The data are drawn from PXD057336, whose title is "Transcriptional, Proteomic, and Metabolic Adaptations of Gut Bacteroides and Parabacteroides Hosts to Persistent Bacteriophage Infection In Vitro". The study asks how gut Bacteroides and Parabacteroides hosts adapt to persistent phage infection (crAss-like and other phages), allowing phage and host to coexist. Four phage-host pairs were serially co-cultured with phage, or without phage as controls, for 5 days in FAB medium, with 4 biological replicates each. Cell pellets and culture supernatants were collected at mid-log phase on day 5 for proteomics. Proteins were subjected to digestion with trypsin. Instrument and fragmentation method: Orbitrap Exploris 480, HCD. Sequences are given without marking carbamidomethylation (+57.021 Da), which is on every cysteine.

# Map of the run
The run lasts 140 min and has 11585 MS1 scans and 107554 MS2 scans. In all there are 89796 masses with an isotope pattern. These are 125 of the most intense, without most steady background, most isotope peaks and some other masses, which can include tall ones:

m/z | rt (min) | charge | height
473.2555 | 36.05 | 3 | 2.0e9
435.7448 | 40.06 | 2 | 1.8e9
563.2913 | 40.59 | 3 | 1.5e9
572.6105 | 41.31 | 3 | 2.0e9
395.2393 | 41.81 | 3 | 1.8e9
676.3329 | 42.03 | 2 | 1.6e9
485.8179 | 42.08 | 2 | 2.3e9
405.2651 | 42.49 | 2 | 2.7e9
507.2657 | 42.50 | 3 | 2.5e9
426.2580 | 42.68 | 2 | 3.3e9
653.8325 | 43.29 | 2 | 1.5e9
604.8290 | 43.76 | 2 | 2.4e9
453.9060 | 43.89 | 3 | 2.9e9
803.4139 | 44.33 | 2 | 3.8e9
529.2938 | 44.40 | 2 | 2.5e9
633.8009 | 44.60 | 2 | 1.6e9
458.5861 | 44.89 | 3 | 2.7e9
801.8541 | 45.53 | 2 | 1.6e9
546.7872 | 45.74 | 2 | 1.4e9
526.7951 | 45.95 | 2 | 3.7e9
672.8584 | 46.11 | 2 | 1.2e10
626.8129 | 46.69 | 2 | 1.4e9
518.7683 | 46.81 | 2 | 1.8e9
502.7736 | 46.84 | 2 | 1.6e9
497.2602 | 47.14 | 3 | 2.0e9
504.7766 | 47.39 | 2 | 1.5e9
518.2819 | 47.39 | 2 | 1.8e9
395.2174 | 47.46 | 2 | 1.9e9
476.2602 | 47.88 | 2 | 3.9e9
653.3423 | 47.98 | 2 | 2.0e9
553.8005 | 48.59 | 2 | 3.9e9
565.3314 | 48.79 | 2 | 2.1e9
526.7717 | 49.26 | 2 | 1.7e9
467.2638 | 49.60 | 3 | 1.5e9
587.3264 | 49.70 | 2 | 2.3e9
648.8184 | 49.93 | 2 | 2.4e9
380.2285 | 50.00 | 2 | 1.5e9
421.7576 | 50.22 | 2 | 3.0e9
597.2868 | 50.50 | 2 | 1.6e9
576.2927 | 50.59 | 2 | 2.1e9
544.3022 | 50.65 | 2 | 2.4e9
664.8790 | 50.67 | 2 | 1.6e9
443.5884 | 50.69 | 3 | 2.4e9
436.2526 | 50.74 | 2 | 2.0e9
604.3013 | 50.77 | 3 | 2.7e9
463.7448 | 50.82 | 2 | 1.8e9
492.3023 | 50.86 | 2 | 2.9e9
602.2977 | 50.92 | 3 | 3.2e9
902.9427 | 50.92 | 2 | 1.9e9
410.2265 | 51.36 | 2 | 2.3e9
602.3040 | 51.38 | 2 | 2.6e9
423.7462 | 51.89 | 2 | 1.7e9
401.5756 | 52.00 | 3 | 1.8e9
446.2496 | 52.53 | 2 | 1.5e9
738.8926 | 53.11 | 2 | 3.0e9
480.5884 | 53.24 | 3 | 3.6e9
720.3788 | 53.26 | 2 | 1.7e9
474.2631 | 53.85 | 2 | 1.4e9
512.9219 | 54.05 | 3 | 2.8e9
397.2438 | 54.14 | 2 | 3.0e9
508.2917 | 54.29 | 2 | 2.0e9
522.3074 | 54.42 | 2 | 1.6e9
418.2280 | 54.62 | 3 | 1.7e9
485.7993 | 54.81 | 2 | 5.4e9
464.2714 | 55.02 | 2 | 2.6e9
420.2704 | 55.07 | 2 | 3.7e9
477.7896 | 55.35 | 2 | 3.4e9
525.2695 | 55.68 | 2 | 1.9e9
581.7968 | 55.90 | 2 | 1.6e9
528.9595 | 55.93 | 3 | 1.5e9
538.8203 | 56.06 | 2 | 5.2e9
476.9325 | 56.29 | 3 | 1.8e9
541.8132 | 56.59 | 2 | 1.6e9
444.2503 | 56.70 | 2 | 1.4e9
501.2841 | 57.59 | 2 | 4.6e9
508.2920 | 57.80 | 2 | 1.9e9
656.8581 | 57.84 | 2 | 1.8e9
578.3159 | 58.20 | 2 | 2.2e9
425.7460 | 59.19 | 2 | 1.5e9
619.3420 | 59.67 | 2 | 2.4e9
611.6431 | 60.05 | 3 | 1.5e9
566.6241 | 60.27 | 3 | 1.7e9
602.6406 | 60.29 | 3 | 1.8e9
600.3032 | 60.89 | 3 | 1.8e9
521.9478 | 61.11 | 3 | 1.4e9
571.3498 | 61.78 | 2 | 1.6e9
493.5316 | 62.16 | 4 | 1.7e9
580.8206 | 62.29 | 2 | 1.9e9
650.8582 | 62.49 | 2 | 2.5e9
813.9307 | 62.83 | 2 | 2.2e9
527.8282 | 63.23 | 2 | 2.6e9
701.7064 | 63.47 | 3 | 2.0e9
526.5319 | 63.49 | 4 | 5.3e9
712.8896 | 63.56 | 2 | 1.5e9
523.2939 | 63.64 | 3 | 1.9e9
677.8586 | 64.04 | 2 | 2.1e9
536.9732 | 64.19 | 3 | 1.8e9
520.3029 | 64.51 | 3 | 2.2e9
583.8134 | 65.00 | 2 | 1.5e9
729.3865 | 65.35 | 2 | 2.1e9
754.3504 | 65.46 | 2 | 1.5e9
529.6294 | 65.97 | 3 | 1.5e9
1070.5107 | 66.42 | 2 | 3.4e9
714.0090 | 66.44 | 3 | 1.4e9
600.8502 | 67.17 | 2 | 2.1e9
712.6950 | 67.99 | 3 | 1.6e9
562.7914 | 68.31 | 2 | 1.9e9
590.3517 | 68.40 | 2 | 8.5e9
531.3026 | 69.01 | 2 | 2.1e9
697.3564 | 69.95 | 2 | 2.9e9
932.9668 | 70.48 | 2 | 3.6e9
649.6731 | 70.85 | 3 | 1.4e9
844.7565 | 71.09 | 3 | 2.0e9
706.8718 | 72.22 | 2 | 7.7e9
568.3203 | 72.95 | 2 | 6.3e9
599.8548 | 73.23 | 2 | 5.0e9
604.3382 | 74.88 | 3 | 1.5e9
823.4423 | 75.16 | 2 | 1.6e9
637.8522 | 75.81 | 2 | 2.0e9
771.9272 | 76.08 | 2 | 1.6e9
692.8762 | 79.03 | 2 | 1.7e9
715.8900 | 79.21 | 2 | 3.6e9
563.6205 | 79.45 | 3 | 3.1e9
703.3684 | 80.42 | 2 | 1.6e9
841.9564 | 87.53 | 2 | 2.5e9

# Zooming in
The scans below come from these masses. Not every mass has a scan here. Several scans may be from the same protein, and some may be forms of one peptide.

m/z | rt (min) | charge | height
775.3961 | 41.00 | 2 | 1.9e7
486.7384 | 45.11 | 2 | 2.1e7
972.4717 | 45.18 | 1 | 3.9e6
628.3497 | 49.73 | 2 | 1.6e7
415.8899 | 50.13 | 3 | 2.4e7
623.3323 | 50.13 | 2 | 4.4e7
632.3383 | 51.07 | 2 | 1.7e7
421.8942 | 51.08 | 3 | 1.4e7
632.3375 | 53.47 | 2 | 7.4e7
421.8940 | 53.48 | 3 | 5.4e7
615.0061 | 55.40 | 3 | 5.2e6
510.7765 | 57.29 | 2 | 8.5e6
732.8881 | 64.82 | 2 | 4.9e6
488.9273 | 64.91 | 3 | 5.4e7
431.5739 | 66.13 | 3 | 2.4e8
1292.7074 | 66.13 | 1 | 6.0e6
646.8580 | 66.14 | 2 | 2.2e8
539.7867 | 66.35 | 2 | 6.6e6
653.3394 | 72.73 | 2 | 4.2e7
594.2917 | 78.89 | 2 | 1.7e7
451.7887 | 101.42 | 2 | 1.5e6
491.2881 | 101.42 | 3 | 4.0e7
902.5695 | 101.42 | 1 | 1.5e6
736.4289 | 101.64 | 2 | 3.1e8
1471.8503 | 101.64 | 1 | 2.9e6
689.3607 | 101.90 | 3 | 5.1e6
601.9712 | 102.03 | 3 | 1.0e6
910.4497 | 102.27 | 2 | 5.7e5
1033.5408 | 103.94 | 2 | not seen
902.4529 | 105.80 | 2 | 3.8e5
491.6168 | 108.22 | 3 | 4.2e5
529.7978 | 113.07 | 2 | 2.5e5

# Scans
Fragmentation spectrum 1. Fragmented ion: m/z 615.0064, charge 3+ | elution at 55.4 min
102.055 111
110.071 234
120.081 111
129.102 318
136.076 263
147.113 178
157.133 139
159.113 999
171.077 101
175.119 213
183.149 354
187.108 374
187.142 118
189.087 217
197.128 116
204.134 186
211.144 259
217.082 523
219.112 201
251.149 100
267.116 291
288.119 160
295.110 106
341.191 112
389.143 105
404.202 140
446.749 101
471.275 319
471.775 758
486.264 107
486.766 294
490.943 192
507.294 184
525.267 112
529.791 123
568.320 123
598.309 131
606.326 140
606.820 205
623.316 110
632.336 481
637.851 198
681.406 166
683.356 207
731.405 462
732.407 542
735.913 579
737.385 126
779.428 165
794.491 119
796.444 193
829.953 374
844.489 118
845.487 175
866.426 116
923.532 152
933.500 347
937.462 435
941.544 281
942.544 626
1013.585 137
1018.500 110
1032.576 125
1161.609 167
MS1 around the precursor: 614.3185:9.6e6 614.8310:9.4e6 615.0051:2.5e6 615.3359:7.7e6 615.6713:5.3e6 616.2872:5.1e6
Proposed peptides:
  HLKEDPSIEIINIHGK, probability 90%
Source protein: DNA-binding response regulator (DW712_05915, A0A3E4KZ94, Bacteroides intestinalis)
Peak identities: 147.113 is y1; 204.134 is y2; 341.191 is y3; 568.320 is y5; 681.406 is y6; 794.491 is y7; 923.532 is y8; 251.149 is b2; 623.316 is b5; 404.202 is b7²⁺; 525.267 is b9²⁺; 129.102 is y1-H2O; 187.108 is y2-NH3; 102.055 is Imm-E; 110.071 is Imm-H
Looks chimeric with: SEAPIVGTGIER (2+, m/z 614.83): 175.119 is y1; 217.082 is b2; 288.119 is b3; 632.336 is y6; 731.405 is y7; 844.489 is y8; 941.544 is y9

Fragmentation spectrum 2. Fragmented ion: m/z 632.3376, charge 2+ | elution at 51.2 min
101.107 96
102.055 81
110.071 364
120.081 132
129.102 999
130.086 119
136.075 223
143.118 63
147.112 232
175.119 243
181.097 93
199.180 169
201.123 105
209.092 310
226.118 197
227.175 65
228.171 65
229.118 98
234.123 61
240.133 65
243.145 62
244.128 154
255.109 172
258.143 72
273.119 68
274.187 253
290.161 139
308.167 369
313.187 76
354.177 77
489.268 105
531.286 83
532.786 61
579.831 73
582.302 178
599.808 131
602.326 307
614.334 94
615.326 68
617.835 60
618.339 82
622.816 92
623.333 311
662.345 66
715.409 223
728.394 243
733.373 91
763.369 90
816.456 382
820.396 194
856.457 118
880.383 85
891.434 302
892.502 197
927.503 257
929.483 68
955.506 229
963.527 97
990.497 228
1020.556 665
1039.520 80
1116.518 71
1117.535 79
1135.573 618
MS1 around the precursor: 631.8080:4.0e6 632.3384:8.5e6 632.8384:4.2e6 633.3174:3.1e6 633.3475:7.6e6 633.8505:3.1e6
Proposed peptides:
  KDGFTLAQEVR, probability 99%
Source protein: DNA-binding response regulator (DW712_05915, A0A3E4KZ94, Bacteroides intestinalis)
Peak identities: 175.119 is y1; 274.187 is y2; 531.286 is y4; 602.326 is y5; 715.409 is y6; 816.456 is y7; 963.527 is y8; 1020.556 is y9; 1135.573 is y10; 244.128 is b2; 662.345 is b6; 990.497 is b9; 226.118 is b2-H2O; 101.107 is a1; 623.333 is p-H2O²⁺; 313.187 is int(LAQ); 102.055 is Imm-E; 120.081 is Imm-F

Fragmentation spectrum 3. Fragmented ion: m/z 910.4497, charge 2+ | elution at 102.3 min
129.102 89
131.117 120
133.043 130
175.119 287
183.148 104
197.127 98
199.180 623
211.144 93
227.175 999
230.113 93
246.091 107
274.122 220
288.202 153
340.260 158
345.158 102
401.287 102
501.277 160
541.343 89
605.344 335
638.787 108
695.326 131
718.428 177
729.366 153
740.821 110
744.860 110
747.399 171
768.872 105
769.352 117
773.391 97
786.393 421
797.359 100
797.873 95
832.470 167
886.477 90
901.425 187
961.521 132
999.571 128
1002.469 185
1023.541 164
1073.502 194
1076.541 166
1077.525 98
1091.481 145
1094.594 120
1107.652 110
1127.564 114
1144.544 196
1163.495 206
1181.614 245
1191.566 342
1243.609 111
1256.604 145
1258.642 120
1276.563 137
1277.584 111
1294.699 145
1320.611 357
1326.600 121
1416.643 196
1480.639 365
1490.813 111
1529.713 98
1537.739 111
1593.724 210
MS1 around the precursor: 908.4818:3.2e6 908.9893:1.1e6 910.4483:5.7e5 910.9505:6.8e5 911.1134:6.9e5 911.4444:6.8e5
Proposed peptides:
  ILLCEDDENLGM[Oxidation]LLR, probability 99%
Source protein: DNA-binding response regulator (DW712_05915, A0A3E4KZ94, Bacteroides intestinalis)
Peak identities: 175.119 is y1; 288.202 is y2; 401.287 is y3; 605.344 is y5; 718.428 is y6; 832.470 is y7; 961.521 is y8; 1076.541 is y9; 1191.566 is y10; 1320.611 is y11; 1480.639 is y12; 740.821 is y12²⁺; 1593.724 is y13; 797.359 is y13²⁺; 227.175 is b2; 340.260 is b3; 541.343 is y5-CH4SO; 1127.564 is y10-CH4SO; 1256.604 is y11-CH4SO; 1416.643 is y12-CH4SO; 199.180 is a2; 274.122 is int(LC); 133.043 is Imm-C(cam)
Looks chimeric with: NMVTGAAQM[Oxidation]DGAIIVVAATDGPMPQTR (3+, m/z 911.11): 246.091 is b2; 345.158 is b3; 501.277 is y4; 729.366 is y6; 786.393 is y7; 901.425 is y8; 1002.469 is y9; 1073.502 is y10; 1144.544 is y11; 1243.609 is y12; 1276.563 is b13

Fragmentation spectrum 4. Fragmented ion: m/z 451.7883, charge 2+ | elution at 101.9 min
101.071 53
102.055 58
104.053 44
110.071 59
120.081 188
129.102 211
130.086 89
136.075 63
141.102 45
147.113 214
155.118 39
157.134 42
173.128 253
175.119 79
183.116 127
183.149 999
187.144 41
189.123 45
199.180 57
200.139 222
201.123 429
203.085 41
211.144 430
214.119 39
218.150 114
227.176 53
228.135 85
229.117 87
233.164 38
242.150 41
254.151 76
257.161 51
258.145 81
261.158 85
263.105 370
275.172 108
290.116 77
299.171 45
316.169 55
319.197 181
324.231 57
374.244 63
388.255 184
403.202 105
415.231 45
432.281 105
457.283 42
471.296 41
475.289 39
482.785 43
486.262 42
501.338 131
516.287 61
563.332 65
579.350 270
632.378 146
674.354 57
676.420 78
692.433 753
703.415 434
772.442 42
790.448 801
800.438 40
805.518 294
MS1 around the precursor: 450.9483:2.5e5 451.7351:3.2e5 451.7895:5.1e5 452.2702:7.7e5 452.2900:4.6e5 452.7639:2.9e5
Proposed peptides:
  PIIFLTAK, probability 99%
Source protein: DNA-binding response regulator (DW712_05915, A0A3E4KZ94, Bacteroides intestinalis)
Peak identities: 147.113 is y1; 218.150 is y2; 319.197 is y3; 432.281 is y4; 579.350 is y5; 692.433 is y6; 805.518 is y7; 211.144 is b2; 324.231 is b3; 471.296 is b4; 129.102 is y1-H2O; 130.086 is y1-NH3; 200.139 is y2-H2O; 201.123 is y2-NH3; 183.149 is a2; 199.180 is int(II-CO); 227.176 is int(II); 233.164 is int(IF-CO); 261.158 is int(IF); 374.244 is int(IIF); 475.289 is int(IFLT); 120.081 is Imm-F

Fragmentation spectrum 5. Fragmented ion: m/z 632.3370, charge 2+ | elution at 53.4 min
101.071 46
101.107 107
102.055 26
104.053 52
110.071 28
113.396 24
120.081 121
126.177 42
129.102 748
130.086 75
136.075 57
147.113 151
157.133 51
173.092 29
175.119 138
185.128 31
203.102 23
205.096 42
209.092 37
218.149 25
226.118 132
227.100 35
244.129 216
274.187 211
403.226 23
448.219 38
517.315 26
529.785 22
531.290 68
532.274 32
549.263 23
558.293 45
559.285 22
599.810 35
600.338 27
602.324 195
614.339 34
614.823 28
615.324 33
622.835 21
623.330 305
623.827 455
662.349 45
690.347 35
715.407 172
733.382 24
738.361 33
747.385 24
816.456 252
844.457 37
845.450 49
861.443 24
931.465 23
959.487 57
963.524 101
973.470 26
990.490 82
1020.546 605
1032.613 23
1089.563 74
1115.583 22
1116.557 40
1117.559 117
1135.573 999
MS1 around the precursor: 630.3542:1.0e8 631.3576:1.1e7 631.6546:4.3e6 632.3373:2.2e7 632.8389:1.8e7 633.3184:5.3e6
The same precursor as scan 2, but 2 min later. The peaks in common include that scan's y2, y4, y5, y6, y7, y8, y9 and y10.
Proposed peptides:
  KDGFTLAQEVR, probability 99%
Source protein: DNA-binding response regulator (DW712_05915, A0A3E4KZ94, Bacteroides intestinalis)
Peak identities: 175.119 is y1; 274.187 is y2; 403.226 is y3; 531.290 is y4; 602.324 is y5; 715.407 is y6; 816.456 is y7; 963.524 is y8; 1020.546 is y9; 1135.573 is y10; 244.129 is b2; 448.219 is b4; 549.263 is b5; 662.349 is b6; 733.382 is b7; 861.443 is b8; 990.490 is b9; 1089.563 is b10; 1117.559 is y10-H2O; 559.285 is y10-H2O²⁺; 226.118 is b2-H2O; 227.100 is b2-NH3; 973.470 is b9-NH3; 101.107 is a1; 623.330 is p-H2O²⁺; 623.827 is p-NH3²⁺; 157.133 is int(LA-CO); 185.128 is int(LA); 205.096 is int(GF); 101.071 is Imm-Q; 102.055 is Imm-E; 120.081 is Imm-F

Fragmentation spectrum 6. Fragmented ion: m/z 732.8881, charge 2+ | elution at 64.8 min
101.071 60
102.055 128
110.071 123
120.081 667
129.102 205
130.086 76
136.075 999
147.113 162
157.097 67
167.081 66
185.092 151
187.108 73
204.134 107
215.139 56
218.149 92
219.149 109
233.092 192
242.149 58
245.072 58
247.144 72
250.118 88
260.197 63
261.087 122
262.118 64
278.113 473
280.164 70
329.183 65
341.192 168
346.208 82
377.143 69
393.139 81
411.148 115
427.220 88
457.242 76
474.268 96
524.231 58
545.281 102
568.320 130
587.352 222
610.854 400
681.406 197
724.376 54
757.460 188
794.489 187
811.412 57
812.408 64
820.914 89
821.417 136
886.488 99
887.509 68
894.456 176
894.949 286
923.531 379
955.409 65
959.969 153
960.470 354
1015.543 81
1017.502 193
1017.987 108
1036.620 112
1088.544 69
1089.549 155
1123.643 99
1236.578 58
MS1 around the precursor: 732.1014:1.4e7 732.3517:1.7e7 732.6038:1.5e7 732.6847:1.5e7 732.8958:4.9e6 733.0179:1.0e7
Relative to scan 1, this peptide measures about 378.24 Da lighter. Shared peaks include that scan's y1, y2, y3, y5, y6, y7 and y8.
Proposed peptides:
  EDPSIEIINIHGK, probability 99%
Source protein: DNA-binding response regulator (DW712_05915, A0A3E4KZ94, Bacteroides intestinalis)
Peak identities: 147.113 is y1; 204.134 is y2; 341.192 is y3; 568.320 is y5; 681.406 is y6; 794.489 is y7; 923.531 is y8; 1036.620 is y9; 1123.643 is y10; 610.854 is y11²⁺; 129.102 is y1-H2O; 130.086 is y1-NH3; 187.108 is y2-NH3; 411.148 is b4-H2O; 524.231 is b5-H2O; 102.055 is a1; 724.376 is p-NH3²⁺; 427.220 is int(PSIE); 110.071 is Imm-H

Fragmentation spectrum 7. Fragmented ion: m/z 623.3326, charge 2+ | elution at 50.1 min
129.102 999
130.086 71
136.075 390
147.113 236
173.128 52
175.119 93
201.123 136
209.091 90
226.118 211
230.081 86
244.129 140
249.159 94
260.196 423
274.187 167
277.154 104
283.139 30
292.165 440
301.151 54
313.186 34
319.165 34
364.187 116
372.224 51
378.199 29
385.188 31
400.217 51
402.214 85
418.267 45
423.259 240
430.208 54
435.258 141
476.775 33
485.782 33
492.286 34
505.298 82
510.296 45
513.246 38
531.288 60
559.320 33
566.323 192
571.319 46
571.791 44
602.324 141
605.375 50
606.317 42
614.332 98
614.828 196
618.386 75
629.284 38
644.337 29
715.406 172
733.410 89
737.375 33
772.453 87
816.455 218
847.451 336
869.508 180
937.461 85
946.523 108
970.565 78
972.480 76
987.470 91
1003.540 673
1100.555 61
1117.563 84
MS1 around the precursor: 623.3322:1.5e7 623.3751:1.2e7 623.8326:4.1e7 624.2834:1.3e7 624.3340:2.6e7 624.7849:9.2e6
Proposed peptides: unassigned

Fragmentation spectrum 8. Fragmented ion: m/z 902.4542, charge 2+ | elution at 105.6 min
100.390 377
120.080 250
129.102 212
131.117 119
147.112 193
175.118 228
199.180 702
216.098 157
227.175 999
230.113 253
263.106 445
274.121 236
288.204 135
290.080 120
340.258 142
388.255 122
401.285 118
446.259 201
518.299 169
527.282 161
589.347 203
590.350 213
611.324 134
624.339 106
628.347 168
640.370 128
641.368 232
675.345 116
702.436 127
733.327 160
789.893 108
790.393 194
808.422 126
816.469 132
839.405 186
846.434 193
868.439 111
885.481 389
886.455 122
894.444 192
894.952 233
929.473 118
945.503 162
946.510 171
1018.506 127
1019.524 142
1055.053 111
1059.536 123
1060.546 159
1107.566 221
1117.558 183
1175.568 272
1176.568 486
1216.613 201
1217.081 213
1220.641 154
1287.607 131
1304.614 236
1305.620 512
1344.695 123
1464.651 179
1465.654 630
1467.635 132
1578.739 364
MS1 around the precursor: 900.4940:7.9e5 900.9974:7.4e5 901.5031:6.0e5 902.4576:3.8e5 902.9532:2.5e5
Against scan 3, this peptide measures about 15.99 Da lighter. Shared peaks include scan 3's b2, b3, y1, y2 and y3. Shifted by that mass: scan 3's y5 to 589.347, y6 to 702.436, y7 to 816.469, y9 to 1060.546, y10 to 1175.568.
Proposed peptides:
  ILLCEDDENLGMLLR, probability 99%
Source protein: DNA-binding response regulator (DW712_05915, A0A3E4KZ94, Bacteroides intestinalis)
Peak identities: 175.118 is y1; 288.204 is y2; 401.285 is y3; 589.347 is y5; 702.436 is y6; 816.469 is y7; 945.503 is y8; 1060.546 is y9; 1175.568 is y10; 1304.614 is y11; 1464.651 is y12; 227.175 is b2; 340.258 is b3; 611.324 is b5-H2O; 199.180 is a2; 946.510 is y8 isotope

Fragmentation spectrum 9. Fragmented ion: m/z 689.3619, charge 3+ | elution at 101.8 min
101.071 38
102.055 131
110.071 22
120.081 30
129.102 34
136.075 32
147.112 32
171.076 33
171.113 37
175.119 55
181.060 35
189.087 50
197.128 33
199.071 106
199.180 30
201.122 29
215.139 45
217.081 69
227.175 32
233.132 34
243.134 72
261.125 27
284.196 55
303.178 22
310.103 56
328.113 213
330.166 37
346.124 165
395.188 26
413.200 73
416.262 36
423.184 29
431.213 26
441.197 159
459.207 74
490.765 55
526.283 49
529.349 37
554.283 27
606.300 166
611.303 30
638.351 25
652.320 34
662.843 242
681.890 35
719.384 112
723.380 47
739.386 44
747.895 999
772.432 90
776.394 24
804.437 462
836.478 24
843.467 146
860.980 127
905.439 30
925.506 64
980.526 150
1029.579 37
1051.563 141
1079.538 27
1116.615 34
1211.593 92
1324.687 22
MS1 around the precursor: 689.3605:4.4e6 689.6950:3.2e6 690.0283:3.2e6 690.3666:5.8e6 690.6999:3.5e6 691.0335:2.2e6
Proposed peptides:
  ESELLGLLCAHANEILQR, probability 99%
Source protein: DNA-binding response regulator (DW712_05915, A0A3E4KZ94, Bacteroides intestinalis)
Peak identities: 175.119 is y1; 303.178 is y2; 416.262 is y3; 529.349 is y4; 772.432 is y6; 843.467 is y7; 980.526 is y8; 490.765 is y8²⁺; 1051.563 is y9; 526.283 is y9²⁺; 1211.593 is y10; 606.300 is y10²⁺; 1324.687 is y11; 662.843 is y11²⁺; 719.384 is y12²⁺; 747.895 is y13²⁺; 804.437 is y14²⁺; 860.980 is y15²⁺; 925.506 is y16²⁺; 217.081 is b2; 346.124 is b3; 459.207 is b4; 739.386 is y13-NH3²⁺; 199.071 is b2-H2O; 328.113 is b3-H2O; 441.197 is b4-H2O; 554.283 is b5-H2O; 611.303 is b6-H2O; 102.055 is a1; 189.087 is a2; 431.213 is a4; 171.113 is int(LG); 199.180 is int(LL-CO); 215.139 is int(EL-CO); 227.175 is int(LL); 243.134 is int(EL); 284.196 is int(LLG); 330.166 is int(SEL); 101.071 is Imm-Q; 110.071 is Imm-H

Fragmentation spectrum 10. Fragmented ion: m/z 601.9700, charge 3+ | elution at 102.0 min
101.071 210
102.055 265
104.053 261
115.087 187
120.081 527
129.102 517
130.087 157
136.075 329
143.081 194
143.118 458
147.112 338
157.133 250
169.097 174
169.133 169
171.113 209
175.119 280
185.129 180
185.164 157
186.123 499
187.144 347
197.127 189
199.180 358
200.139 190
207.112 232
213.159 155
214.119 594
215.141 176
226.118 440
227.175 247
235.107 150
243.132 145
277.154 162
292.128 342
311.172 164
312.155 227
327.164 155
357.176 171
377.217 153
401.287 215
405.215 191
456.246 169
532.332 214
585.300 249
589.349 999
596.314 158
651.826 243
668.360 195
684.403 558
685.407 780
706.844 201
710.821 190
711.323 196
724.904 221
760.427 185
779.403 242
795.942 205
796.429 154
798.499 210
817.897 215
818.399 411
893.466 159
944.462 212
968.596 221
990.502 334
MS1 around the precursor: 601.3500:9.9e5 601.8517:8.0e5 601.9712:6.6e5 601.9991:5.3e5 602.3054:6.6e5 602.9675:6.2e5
The same neutral mass as scan 8, in a different charge state, but 4 min earlier. Shared peaks include that scan's b2, y1, y3 and y5.
Proposed peptides:
  ILLCEDDENLGMLLR, probability 90%
Source protein: DNA-binding response regulator (DW712_05915, A0A3E4KZ94, Bacteroides intestinalis)
Peak identities: 175.119 is y1; 401.287 is y3; 532.332 is y4; 589.349 is y5; 227.175 is b2; 685.407 is y6-NH3; 199.180 is a2; 102.055 is Imm-E; 104.053 is Imm-M

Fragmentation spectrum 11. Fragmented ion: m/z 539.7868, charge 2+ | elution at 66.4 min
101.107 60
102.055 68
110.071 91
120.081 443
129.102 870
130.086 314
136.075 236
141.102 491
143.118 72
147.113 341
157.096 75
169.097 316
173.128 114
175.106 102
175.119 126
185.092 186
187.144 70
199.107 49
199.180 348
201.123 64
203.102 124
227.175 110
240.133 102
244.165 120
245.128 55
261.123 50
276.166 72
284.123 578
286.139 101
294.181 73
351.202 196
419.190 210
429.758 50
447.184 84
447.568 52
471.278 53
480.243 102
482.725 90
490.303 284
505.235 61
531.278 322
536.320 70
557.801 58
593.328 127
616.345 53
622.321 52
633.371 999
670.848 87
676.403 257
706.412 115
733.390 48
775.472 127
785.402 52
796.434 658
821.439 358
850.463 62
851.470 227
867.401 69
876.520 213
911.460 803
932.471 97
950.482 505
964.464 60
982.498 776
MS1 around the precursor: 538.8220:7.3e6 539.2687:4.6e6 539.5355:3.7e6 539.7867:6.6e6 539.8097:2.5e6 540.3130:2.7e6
Proposed peptides:
  KEDILEGFK, probability 90%
Source protein: DNA-binding response regulator (DW712_05915, A0A3E4KZ94, Bacteroides intestinalis)
Peak identities: 147.113 is y1; 294.181 is y2; 351.202 is y3; 480.243 is y4; 593.328 is y5; 706.412 is y6; 821.439 is y7; 950.482 is y8; 785.402 is b7; 932.471 is b8; 129.102 is y1-H2O; 130.086 is y1-NH3; 240.133 is b2-H2O; 101.107 is a1; 531.278 is p-NH3²⁺; 102.055 is Imm-E; 120.081 is Imm-F

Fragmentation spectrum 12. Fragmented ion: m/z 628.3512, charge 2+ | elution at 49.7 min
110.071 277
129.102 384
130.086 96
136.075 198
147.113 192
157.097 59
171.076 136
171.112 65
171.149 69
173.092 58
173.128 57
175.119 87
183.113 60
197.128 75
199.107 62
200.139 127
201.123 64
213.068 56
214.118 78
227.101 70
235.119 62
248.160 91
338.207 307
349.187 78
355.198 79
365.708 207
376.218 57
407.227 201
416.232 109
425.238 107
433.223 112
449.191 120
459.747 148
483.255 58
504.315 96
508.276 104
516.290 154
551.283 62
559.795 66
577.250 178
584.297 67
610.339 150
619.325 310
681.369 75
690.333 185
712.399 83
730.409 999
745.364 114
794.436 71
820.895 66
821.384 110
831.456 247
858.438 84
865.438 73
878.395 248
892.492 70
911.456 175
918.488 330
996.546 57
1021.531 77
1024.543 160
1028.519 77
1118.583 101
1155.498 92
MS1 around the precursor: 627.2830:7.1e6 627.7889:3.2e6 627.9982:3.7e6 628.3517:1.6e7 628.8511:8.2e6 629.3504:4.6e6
Proposed peptides:
  [Gln->pyro-Glu]-QILSTPEKQTK, probability 99%
Source protein: DNA-binding response regulator (DW712_05915, A0A3E4KZ94, Bacteroides intestinalis)
Peak identities: 147.113 is y1; 248.160 is y2; 376.218 is y3; 504.315 is y4; 730.409 is y6; 365.708 is y6²⁺; 831.456 is y7; 416.232 is y7²⁺; 918.488 is y8; 459.747 is y8²⁺; 516.290 is y9²⁺; 338.207 is b3; 425.238 is b4; 129.102 is y1-H2O; 130.086 is y1-NH3; 712.399 is y6-H2O; 407.227 is b4-H2O; 508.276 is b5-H2O; 197.128 is a2; 171.112 is int(TP-CO); 173.128 is int(LS-CO); 183.113 is int(LS-H2O); 199.107 is int(TP); 201.123 is int(LS); 227.101 is int(PE); 355.198 is int(PEK); 483.255 is int(PEKQ)
Looks chimeric with: VGGYGMIQGGCR (2+, m/z 627.79): 157.097 is b2; 175.119 is y1; 214.118 is b3; 449.191 is y4; 577.250 is y5; 690.333 is y6; 878.395 is y8; 1155.498 is y11

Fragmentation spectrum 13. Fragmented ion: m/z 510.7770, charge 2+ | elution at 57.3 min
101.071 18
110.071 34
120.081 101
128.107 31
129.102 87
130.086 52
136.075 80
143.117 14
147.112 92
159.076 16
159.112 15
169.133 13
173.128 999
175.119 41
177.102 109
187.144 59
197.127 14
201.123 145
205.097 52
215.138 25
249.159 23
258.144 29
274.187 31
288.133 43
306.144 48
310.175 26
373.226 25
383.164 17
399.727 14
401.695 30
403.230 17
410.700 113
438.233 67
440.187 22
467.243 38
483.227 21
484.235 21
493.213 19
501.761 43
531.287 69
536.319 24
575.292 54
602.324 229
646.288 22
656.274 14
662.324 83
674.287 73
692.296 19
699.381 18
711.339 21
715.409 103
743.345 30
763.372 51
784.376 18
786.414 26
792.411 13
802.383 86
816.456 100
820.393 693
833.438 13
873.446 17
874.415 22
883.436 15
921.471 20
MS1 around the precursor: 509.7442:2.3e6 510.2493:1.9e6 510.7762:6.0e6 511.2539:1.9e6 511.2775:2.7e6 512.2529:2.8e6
Relative to scan 5, this peptide measures about 243.12 Da lighter. Recurring here: that scan's y1, y2, y3, y4, y5, y6 and y7. Moved by the same mass: scan 5's b4 to 205.097 (b2 here), b5 to 306.144 (b3 here).
Proposed peptides:
  GFTLAQEVR, probability 99%
Source protein: DNA-binding response regulator (DW712_05915, A0A3E4KZ94, Bacteroides intestinalis)
Peak identities: 175.119 is y1; 274.187 is y2; 403.230 is y3; 531.287 is y4; 602.324 is y5; 715.409 is y6; 816.456 is y7; 205.097 is b2; 306.144 is b3; 399.727 is y7-H2O²⁺; 288.133 is b3-H2O; 177.102 is a2; 101.071 is Imm-Q; 120.081 is Imm-F

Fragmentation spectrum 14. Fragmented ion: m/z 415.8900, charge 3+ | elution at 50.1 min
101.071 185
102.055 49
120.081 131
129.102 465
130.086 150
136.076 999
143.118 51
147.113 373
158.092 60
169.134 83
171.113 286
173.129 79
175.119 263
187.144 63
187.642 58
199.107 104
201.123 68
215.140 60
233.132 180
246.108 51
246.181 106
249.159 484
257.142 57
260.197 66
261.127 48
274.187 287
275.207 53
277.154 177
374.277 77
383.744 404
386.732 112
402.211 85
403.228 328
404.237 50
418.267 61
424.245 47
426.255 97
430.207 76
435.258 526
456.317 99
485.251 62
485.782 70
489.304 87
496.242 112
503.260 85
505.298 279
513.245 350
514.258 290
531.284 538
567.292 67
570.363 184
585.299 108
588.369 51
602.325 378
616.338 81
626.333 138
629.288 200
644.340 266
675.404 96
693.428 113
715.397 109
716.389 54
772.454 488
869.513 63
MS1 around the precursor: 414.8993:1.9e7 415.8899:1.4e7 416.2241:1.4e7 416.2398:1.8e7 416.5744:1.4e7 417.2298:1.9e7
Relative to scan 5, the neutral mass is about 18.01 Da lighter. The peaks in common include scan 5's y1, y2, y3, y4 and y5. Moved by the same mass: scan 5's b4 to 430.207, b6 to 644.340.
Proposed peptides:
  KD[Dehydrated]GFTLAQEVR, probability 60%
  KDGFT[Dehydrated]LAQEVR, probability 30%
  another sequence or form, probability 10%
Source protein: DNA-binding response regulator (DW712_05915, A0A3E4KZ94, Bacteroides intestinalis)
Peak identities (top candidate): 175.119 is y1; 274.187 is y2; 403.228 is y3; 531.284 is y4; 602.325 is y5; 430.207 is b4; 644.340 is b6; 158.092 is y1-NH3; 514.258 is y4-NH3; 257.142 is y4-H2O²⁺; 585.299 is y5-NH3; 513.245 is b5-H2O; 626.333 is b6-H2O; 402.211 is a4; 101.071 is Imm-Q; 102.055 is Imm-E; 120.081 is Imm-F

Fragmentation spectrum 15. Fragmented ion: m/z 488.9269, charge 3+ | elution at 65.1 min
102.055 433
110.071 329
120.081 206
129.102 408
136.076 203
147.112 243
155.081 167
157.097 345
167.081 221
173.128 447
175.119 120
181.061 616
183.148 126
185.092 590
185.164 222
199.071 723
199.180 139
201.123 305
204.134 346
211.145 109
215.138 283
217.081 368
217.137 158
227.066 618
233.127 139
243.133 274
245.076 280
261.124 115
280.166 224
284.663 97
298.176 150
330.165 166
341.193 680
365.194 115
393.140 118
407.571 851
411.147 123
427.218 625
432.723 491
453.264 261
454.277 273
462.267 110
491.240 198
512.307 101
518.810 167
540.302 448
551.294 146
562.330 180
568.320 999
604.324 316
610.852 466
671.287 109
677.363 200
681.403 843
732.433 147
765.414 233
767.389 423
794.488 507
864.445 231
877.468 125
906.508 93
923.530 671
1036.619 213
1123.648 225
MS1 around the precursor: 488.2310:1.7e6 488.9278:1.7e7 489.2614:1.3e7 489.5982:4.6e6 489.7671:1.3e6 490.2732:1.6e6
Same neutral mass as scan 6, in a different charge state and at about the same time. Shared peaks include scan 6's y3, y5, y6, y7, y8, y9, y10 and y11²⁺.
Proposed peptides:
  EDPSIEIINIHGK, probability 99%
Source protein: DNA-binding response regulator (DW712_05915, A0A3E4KZ94, Bacteroides intestinalis)
Peak identities: 147.112 is y1; 204.134 is y2; 341.193 is y3; 454.277 is y4; 568.320 is y5; 284.663 is y5²⁺; 681.403 is y6; 794.488 is y7; 923.530 is y8; 462.267 is y8²⁺; 1036.619 is y9; 518.810 is y9²⁺; 1123.648 is y10; 562.330 is y10²⁺; 610.852 is y11²⁺; 407.571 is y11³⁺; 245.076 is b2; 671.287 is b6; 129.102 is y1-H2O; 551.294 is y5-NH3; 906.508 is y8-NH3; 453.264 is y8-H2O²⁺; 227.066 is b2-H2O; 411.147 is b4-H2O; 102.055 is a1; 217.081 is a2; 157.097 is int(PS-CO); 167.081 is int(PS-H2O); 173.128 is int(SI-CO); 185.092 is int(PS); 201.123 is int(SI); 215.138 is int(IE-CO); 243.133 is int(IE); 280.166 is int(PSI-H2O); 298.176 is int(PSI); 330.165 is int(SIE); 365.194 is int(NIH); 427.218 is int(PSIE); 540.302 is int(PSIEI); 110.071 is Imm-H

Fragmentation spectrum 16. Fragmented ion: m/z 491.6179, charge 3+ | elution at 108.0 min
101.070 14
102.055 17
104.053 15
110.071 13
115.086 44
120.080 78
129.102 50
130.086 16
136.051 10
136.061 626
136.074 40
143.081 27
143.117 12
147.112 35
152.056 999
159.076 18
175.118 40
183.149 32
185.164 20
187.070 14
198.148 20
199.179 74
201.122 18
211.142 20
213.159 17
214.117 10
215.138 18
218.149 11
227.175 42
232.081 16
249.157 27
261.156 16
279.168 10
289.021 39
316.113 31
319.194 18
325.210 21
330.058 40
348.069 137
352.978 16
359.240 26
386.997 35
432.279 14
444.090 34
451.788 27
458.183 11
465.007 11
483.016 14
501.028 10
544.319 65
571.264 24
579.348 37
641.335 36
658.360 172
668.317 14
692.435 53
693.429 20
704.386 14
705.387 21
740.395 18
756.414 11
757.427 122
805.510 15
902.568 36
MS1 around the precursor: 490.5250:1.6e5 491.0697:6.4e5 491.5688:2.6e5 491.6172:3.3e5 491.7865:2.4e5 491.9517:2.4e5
Relative to scan 4, this peptide measures about 570.27 Da heavier. The peaks in common include that scan's y1, y2, y3, y4, y5, y6 and y7.
Proposed peptides:
  AAN[Deamidated]AEIPIIFLTAK, probability 85%
  another sequence or form, probability 15%
Source protein: DNA-binding response regulator (DW712_05915, A0A3E4KZ94, Bacteroides intestinalis)
Peak identities: 147.112 is y1; 218.149 is y2; 319.194 is y3; 432.279 is y4; 579.348 is y5; 692.435 is y6; 805.510 is y7; 902.568 is y8; 451.788 is y8²⁺; 143.081 is b2; 458.183 is b5; 571.264 is b6; 668.317 is b7; 129.102 is y1-H2O; 130.086 is y1-NH3; 201.122 is y2-NH3; 115.086 is a2; 102.055 is Imm-E; 120.080 is Imm-F

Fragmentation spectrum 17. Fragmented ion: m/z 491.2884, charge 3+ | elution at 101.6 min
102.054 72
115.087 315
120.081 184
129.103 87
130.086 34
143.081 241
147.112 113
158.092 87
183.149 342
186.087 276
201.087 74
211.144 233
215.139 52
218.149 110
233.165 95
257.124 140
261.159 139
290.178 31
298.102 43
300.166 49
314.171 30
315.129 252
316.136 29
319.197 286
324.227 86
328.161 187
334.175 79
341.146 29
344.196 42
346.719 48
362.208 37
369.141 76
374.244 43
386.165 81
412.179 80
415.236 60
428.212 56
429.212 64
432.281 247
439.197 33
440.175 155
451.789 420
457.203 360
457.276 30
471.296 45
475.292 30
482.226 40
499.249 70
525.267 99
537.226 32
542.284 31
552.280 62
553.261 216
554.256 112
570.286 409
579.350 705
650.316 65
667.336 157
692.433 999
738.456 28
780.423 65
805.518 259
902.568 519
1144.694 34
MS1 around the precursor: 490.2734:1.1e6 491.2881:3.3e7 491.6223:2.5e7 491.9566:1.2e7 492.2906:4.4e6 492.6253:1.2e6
Relative to scan 16, this peptide measures about 0.99 Da lighter. Recurring here: that scan's y2, y3, y4, y5, y6, y7, y8 and y8²⁺. Shifted by that mass: that scan's b5 to 457.203, b6 to 570.286, b7 to 667.336.
Proposed peptides:
  AANAEIPIIFLTAK, probability 99%
Source protein: DNA-binding response regulator (DW712_05915, A0A3E4KZ94, Bacteroides intestinalis)
Peak identities: 147.112 is y1; 218.149 is y2; 319.197 is y3; 432.281 is y4; 579.350 is y5; 290.178 is y5²⁺; 692.433 is y6; 346.719 is y6²⁺; 805.518 is y7; 902.568 is y8; 451.789 is y8²⁺; 1144.694 is y10; 143.081 is b2; 257.124 is b3; 328.161 is b4; 457.203 is b5; 570.286 is b6; 667.336 is b7; 780.423 is b8; 129.103 is y1-H2O; 130.086 is y1-NH3; 439.197 is b5-H2O; 440.175 is b5-NH3; 552.280 is b6-H2O; 553.261 is b6-NH3; 650.316 is b7-NH3; 115.087 is a2; 300.166 is a4; 429.212 is a5; 158.092 is int(AN-CO); 183.149 is int(IP-CO); 186.087 is int(AN); 201.087 is int(AE); 211.144 is int(IP); 215.139 is int(LT); 233.165 is int(IF-CO); 261.159 is int(IF); 314.171 is int(AEI); 315.129 is int(NAE); 324.227 is int(IPI); 344.196 is int(FLT-H2O); 362.208 is int(FLT); 374.244 is int(IIF); 386.165 is int(ANAE); 428.212 is int(NAEI); 471.296 is int(PIIF); 475.292 is int(IFLT); 102.054 is Imm-E; 120.081 is Imm-F

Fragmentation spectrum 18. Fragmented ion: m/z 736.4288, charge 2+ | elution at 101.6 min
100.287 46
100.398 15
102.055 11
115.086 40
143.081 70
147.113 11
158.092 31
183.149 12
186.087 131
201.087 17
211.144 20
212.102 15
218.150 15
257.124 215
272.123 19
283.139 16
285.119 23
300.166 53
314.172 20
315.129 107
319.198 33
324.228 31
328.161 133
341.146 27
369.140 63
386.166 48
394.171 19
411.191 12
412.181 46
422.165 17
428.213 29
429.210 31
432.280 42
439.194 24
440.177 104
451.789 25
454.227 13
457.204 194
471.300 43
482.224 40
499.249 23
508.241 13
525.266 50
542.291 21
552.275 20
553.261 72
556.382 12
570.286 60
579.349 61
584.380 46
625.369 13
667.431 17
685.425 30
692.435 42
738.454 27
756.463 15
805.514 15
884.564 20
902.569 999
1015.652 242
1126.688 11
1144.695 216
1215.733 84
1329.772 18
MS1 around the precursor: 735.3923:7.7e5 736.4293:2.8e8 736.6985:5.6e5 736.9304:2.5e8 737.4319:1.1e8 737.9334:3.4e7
Same neutral mass as scan 17, at another charge and at about the same time. Recurring here: that scan's y3, y4, y5, y6, y7, y8, y8²⁺ and y10.
Proposed peptides:
  AANAEIPIIFLTAK, probability 99%
Source protein: DNA-binding response regulator (DW712_05915, A0A3E4KZ94, Bacteroides intestinalis)
Peak identities: 147.113 is y1; 218.150 is y2; 319.198 is y3; 432.280 is y4; 579.349 is y5; 692.435 is y6; 805.514 is y7; 902.569 is y8; 451.789 is y8²⁺; 1015.652 is y9; 1144.695 is y10; 1215.733 is y11; 1329.772 is y12; 143.081 is b2; 257.124 is b3; 328.161 is b4; 457.204 is b5; 570.286 is b6; 884.564 is y8-H2O; 1126.688 is y10-H2O; 439.194 is b5-H2O; 440.177 is b5-NH3; 552.275 is b6-H2O; 553.261 is b6-NH3; 115.086 is a2; 300.166 is a4; 429.210 is a5; 542.291 is a6; 158.092 is int(AN-CO); 183.149 is int(IP-CO); 186.087 is int(AN); 201.087 is int(AE); 211.144 is int(IP); 314.172 is int(AEI); 315.129 is int(NAE); 324.228 is int(IPI); 386.166 is int(ANAE); 428.213 is int(NAEI); 584.380 is int(PIIFL); 685.425 is int(PIIFLT); 102.055 is Imm-E

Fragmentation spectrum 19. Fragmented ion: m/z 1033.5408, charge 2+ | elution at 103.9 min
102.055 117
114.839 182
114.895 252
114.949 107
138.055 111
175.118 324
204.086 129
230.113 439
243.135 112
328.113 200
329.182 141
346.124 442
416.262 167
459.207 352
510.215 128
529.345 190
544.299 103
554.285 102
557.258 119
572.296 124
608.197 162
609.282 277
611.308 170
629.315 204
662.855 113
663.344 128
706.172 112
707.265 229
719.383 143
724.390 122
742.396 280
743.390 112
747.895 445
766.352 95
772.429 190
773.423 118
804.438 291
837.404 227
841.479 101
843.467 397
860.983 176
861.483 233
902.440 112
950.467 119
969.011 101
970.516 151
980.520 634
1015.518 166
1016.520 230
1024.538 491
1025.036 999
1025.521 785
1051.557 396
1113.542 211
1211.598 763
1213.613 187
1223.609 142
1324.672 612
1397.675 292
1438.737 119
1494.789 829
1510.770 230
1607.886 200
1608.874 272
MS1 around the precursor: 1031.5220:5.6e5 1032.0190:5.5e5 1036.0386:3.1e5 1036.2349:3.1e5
The same neutral mass as scan 9, at another charge, but 2 min later. Recurring here: that scan's y9, y10, y11, y11²⁺, y12²⁺, y13²⁺, y14²⁺ and y15²⁺.
Proposed peptides:
  ESELLGLLCAHANEILQR, probability 99%
Source protein: DNA-binding response regulator (DW712_05915, A0A3E4KZ94, Bacteroides intestinalis)
Peak identities: 175.118 is y1; 416.262 is y3; 529.345 is y4; 772.429 is y6; 843.467 is y7; 980.520 is y8; 1051.557 is y9; 1211.598 is y10; 1324.672 is y11; 662.855 is y11²⁺; 719.383 is y12²⁺; 1494.789 is y13; 747.895 is y13²⁺; 1607.886 is y14; 804.438 is y14²⁺; 860.983 is y15²⁺; 969.011 is y17²⁺; 346.124 is b3; 459.207 is b4; 572.296 is b5; 629.315 is b6; 742.396 is b7; 1015.518 is b9; 1223.609 is b11; 328.113 is b3-H2O; 554.285 is b5-H2O; 611.308 is b6-H2O; 724.390 is b7-H2O; 102.055 is a1; 544.299 is a5; 1024.538 is p-H2O²⁺; 1025.036 is p-NH3²⁺; 243.135 is int(EL); 861.483 is y15²⁺ isotope

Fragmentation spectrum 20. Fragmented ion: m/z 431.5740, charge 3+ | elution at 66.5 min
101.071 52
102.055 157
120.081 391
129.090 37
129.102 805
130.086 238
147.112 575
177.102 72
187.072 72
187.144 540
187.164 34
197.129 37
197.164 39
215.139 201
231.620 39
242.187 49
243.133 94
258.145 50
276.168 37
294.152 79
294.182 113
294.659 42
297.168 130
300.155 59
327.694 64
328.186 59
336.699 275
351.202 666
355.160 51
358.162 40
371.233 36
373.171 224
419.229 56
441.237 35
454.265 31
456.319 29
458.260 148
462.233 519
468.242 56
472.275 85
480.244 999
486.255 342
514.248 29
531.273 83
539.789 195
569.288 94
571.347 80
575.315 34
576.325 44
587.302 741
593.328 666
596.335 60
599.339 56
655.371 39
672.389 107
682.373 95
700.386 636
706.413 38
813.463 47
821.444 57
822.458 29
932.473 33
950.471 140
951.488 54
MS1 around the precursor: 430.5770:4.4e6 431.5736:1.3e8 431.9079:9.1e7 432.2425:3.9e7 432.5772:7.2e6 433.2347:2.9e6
Against scan 11, the neutral mass is about 214.14 Da heavier. The peaks in common include that scan's y1, y2, y3, y4, y5, y6 and y7.
Proposed peptides:
  TLKEDILEGFK, probability 99%
Source protein: DNA-binding response regulator (DW712_05915, A0A3E4KZ94, Bacteroides intestinalis)
Peak identities: 147.112 is y1; 294.182 is y2; 351.202 is y3; 480.244 is y4; 593.328 is y5; 297.168 is y5²⁺; 706.413 is y6; 821.444 is y7; 539.789 is y9²⁺; 596.335 is y10²⁺; 215.139 is b2; 472.275 is b4; 587.302 is b5; 294.152 is b5²⁺; 700.386 is b6; 813.463 is b7; 129.102 is y1-H2O; 130.086 is y1-NH3; 276.168 is y2-H2O; 462.233 is y4-H2O; 231.620 is y4-H2O²⁺; 575.315 is y5-H2O; 932.473 is y8-H2O; 531.273 is y9-NH3²⁺; 197.129 is b2-H2O; 454.265 is b4-H2O; 569.288 is b5-H2O; 682.373 is b6-H2O; 187.144 is a2; 672.389 is a6; 187.072 is int(EG); 242.187 is int(LK); 243.133 is int(LE); 258.145 is int(KE); 300.155 is int(LEG); 355.160 is int(KED-H2O); 358.162 is int(EDI); 373.171 is int(KED); 486.255 is int(LKED); 102.055 is Imm-E; 120.081 is Imm-F

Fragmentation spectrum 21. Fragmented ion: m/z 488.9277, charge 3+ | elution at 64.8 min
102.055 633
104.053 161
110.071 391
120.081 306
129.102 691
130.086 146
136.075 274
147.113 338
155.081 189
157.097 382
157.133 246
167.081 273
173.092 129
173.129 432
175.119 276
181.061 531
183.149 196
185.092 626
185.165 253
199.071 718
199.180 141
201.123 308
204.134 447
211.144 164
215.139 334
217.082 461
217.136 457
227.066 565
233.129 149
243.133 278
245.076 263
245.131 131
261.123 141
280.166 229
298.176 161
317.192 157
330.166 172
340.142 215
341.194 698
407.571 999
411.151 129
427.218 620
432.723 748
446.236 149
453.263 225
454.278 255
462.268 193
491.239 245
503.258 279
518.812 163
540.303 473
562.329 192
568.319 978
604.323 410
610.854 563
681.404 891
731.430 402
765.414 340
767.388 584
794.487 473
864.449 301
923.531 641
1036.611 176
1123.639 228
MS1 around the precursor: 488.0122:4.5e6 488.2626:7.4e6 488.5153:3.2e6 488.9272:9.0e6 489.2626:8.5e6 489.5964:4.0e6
Same neutral mass as scan 6, in a different charge state and at about the same time. The peaks in common include scan 6's y3, y5, y6, y7, y8, y9, y10 and y11²⁺.
Proposed peptides:
  EDPSIEIINIHGK, probability 99%
Source protein: DNA-binding response regulator (DW712_05915, A0A3E4KZ94, Bacteroides intestinalis)
Peak identities: 147.113 is y1; 204.134 is y2; 341.194 is y3; 454.278 is y4; 568.319 is y5; 681.404 is y6; 794.487 is y7; 923.531 is y8; 462.268 is y8²⁺; 1036.611 is y9; 518.812 is y9²⁺; 1123.639 is y10; 562.329 is y10²⁺; 610.854 is y11²⁺; 407.571 is y11³⁺; 245.076 is b2; 129.102 is y1-H2O; 130.086 is y1-NH3; 453.263 is y8-H2O²⁺; 227.066 is b2-H2O; 411.151 is b4-H2O; 102.055 is a1; 217.082 is a2; 280.166 is int(PSI-H2O); 298.176 is int(PSI); 330.166 is int(SIE); 427.218 is int(PSIE); 540.303 is int(PSIEI); 110.071 is Imm-H
Looks chimeric with: AMHPVLEELKGQIGEAAR (4+, m/z 488.01): 175.119 is y1; 317.192 is y3; 340.142 is b3; 446.236 is y4; 503.258 is y5

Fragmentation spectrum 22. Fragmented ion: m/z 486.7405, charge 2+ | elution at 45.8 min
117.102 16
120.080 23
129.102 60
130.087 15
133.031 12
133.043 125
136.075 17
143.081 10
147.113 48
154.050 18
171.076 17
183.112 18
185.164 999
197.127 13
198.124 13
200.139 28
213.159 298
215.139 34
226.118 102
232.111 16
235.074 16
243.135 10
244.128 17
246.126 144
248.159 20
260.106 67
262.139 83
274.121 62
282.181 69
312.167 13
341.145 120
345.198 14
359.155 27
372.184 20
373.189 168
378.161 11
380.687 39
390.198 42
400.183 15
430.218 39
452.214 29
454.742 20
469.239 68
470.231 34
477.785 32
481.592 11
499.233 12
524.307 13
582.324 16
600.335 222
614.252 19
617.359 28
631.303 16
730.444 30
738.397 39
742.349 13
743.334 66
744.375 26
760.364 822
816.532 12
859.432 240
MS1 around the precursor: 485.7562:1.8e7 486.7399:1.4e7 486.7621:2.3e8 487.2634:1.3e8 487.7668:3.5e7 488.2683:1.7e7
Proposed peptides:
  SM[Oxidation]DVYITK, probability 90%
Source protein: DNA-binding response regulator (DW712_05915, A0A3E4KZ94, Bacteroides intestinalis)
Peak identities: 147.113 is y1; 248.159 is y2; 524.307 is y4; 738.397 is y6; 235.074 is b2; 129.102 is y1-H2O; 130.087 is y1-NH3; 171.076 is b2-CH4SO; 454.742 is p-CH4SO²⁺; 136.075 is Imm-Y
Looks chimeric with: IVCIPQDK (2+, m/z 486.76): 213.159 is b2; 262.139 is y2; 373.189 is b3; 390.198 is y3; 600.335 is y5; 760.364 is y6; 859.432 is y7

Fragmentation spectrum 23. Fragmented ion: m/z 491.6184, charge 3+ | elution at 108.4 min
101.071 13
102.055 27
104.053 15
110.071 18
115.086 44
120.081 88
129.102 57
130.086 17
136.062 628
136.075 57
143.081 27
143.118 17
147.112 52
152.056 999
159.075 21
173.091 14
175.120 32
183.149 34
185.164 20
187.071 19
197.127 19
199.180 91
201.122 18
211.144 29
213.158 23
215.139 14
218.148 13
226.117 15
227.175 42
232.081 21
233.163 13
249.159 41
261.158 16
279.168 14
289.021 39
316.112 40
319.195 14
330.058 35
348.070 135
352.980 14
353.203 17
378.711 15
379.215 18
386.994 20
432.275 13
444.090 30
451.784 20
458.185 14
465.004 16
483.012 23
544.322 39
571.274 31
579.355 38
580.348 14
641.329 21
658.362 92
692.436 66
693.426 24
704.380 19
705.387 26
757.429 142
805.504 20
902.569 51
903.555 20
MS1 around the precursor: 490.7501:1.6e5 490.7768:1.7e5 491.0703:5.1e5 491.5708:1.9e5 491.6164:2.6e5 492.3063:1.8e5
Same precursor as scan 16 and at about the same time. Shared peaks include that scan's y2, y3, y4, y5, y6, y7, y8 and y8²⁺.
Proposed peptides:
  AAN[Deamidated]AEIPIIFLTAK, probability 85%
  another sequence or form, probability 15%
Source protein: DNA-binding response regulator (DW712_05915, A0A3E4KZ94, Bacteroides intestinalis)
Peak identities: 147.112 is y1; 218.148 is y2; 319.195 is y3; 432.275 is y4; 579.355 is y5; 692.436 is y6; 805.504 is y7; 902.569 is y8; 451.784 is y8²⁺; 143.081 is b2; 458.185 is b5; 571.274 is b6; 129.102 is y1-H2O; 130.086 is y1-NH3; 201.122 is y2-NH3; 115.086 is a2; 102.055 is Imm-E; 120.081 is Imm-F

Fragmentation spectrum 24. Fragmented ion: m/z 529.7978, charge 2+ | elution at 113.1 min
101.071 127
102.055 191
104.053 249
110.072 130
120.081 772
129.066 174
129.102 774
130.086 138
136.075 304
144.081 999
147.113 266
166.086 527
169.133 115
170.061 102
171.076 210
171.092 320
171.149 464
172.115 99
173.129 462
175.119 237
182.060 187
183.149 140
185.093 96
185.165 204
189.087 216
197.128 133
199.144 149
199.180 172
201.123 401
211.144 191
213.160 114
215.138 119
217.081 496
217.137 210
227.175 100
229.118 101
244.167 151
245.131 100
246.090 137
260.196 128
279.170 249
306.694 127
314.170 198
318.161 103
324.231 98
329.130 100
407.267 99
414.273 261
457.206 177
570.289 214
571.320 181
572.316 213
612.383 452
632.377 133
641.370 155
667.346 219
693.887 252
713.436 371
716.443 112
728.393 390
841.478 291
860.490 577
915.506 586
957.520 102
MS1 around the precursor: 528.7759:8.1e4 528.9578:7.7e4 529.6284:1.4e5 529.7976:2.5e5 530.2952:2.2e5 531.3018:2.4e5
Relative to scan 18, the neutral mass is about 413.26 Da lighter. The peaks in common include that scan's b5 and b6. Moved by the same mass: scan 18's y5 to 166.086 (y1 here), y6 to 279.170 (y2 here).
Proposed peptides:
  AANAEIPIIF, probability 75%
  another sequence or form, probability 25%
Source protein: DNA-binding response regulator (DW712_05915, A0A3E4KZ94, Bacteroides intestinalis), if the peptide is right
Peak identities: 166.086 is y1; 279.170 is y2; 457.206 is b5; 570.289 is b6; 667.346 is b7; 713.436 is y6-H2O; 102.055 is Imm-E; 120.081 is Imm-F

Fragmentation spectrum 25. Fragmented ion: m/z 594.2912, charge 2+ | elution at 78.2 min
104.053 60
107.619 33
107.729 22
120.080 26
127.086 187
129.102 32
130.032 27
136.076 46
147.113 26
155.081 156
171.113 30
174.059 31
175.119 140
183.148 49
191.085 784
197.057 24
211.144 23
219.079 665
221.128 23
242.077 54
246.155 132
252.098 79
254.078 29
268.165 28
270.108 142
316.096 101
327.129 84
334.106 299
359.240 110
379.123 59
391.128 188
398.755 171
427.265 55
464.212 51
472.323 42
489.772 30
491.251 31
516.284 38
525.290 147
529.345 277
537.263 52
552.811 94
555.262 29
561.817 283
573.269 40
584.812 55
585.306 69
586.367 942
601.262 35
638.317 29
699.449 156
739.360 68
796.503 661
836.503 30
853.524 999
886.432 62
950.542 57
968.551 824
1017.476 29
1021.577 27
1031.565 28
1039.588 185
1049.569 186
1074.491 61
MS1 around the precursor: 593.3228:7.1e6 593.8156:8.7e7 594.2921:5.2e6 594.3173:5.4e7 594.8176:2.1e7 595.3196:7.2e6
Proposed peptides:
  IGMFTFDTQK, probability 90%
Source protein: DNA-binding response regulator (DW712_05915, A0A3E4KZ94, Bacteroides intestinalis)
Peak identities: 147.113 is y1; 491.251 is y4; 638.317 is y5; 739.360 is y6; 886.432 is y7; 1017.476 is y8; 1074.491 is y9; 171.113 is b2; 129.102 is y1-H2O; 104.053 is Imm-M; 120.080 is Imm-F
Looks chimeric with: M[Oxidation]ADGPLGGLLAR (2+, m/z 593.82): 175.119 is y1; 219.079 is b2; 246.155 is y2; 334.106 is b3; 359.240 is y3; 391.128 is b4; 472.323 is y4; 529.345 is y5; 586.367 is y6; 601.262 is b6; 699.449 is y7; 796.503 is y8; 853.524 is y9; 968.551 is y10; 1039.588 is y11

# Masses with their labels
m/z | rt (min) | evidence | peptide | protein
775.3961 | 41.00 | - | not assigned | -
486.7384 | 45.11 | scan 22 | SM[Oxidation]DVYITK | DNA-binding response regulator (A0A3E4KZ94)
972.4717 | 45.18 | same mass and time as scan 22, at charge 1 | SM[Oxidation]DVYITK | DNA-binding response regulator (A0A3E4KZ94)
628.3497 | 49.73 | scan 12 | [Gln->pyro-Glu]-QILSTPEKQTK | DNA-binding response regulator (A0A3E4KZ94)
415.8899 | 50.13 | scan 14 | KD[Dehydrated]GFTLAQEVR (site uncertain) | DNA-binding response regulator (A0A3E4KZ94)
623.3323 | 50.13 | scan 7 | not assigned | -
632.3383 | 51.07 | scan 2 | KDGFTLAQEVR | DNA-binding response regulator (A0A3E4KZ94)
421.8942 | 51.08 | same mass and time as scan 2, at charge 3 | KDGFTLAQEVR | DNA-binding response regulator (A0A3E4KZ94)
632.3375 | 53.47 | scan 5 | KDGFTLAQEVR | DNA-binding response regulator (A0A3E4KZ94)
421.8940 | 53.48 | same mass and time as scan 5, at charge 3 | KDGFTLAQEVR | DNA-binding response regulator (A0A3E4KZ94)
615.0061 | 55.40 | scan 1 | HLKEDPSIEIINIHGK | DNA-binding response regulator (A0A3E4KZ94)
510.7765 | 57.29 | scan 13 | GFTLAQEVR | DNA-binding response regulator (A0A3E4KZ94)
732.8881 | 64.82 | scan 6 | EDPSIEIINIHGK | DNA-binding response regulator (A0A3E4KZ94)
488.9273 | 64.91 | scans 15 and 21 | EDPSIEIINIHGK | DNA-binding response regulator (A0A3E4KZ94)
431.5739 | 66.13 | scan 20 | TLKEDILEGFK | DNA-binding response regulator (A0A3E4KZ94)
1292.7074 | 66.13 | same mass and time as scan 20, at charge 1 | TLKEDILEGFK | DNA-binding response regulator (A0A3E4KZ94)
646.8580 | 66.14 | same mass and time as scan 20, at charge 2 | TLKEDILEGFK | DNA-binding response regulator (A0A3E4KZ94)
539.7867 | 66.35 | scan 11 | KEDILEGFK | DNA-binding response regulator (A0A3E4KZ94)
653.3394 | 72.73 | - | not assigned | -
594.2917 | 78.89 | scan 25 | IGMFTFDTQK | DNA-binding response regulator (A0A3E4KZ94)
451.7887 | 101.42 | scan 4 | PIIFLTAK | DNA-binding response regulator (A0A3E4KZ94)
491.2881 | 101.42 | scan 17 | AANAEIPIIFLTAK | DNA-binding response regulator (A0A3E4KZ94)
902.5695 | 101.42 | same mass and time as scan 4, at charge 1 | PIIFLTAK | DNA-binding response regulator (A0A3E4KZ94)
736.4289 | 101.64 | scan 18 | AANAEIPIIFLTAK | DNA-binding response regulator (A0A3E4KZ94)
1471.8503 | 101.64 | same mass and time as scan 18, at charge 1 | AANAEIPIIFLTAK | DNA-binding response regulator (A0A3E4KZ94)
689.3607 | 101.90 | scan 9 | ESELLGLLCAHANEILQR | DNA-binding response regulator (A0A3E4KZ94)
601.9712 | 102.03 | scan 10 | ILLCEDDENLGMLLR | DNA-binding response regulator (A0A3E4KZ94)
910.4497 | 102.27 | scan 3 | ILLCEDDENLGM[Oxidation]LLR | DNA-binding response regulator (A0A3E4KZ94)
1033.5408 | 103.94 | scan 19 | ESELLGLLCAHANEILQR | DNA-binding response regulator (A0A3E4KZ94)
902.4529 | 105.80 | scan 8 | ILLCEDDENLGMLLR | DNA-binding response regulator (A0A3E4KZ94)
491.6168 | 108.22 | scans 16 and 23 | AAN[Deamidated]AEIPIIFLTAK | DNA-binding response regulator (A0A3E4KZ94)
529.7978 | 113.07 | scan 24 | AANAEIPIIF (uncertain) | DNA-binding response regulator (A0A3E4KZ94), if the peptide is right

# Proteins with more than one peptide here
- Scans 1, 2, 3, 4, 5, 6, 8, 9, 10, 11, 12, 13, 14, 15, 16, 17, 18, 19, 20, 21, 22, 23 and 25: 13 peptides of DNA-binding response regulator (DW712_05915, A0A3E4KZ94, Bacteroides intestinalis). These scans cover residues 10-24, 64-99, 139-159, 164-181, 199-206 and 210-225 of its 236 residues. Scan 24 may belong here too.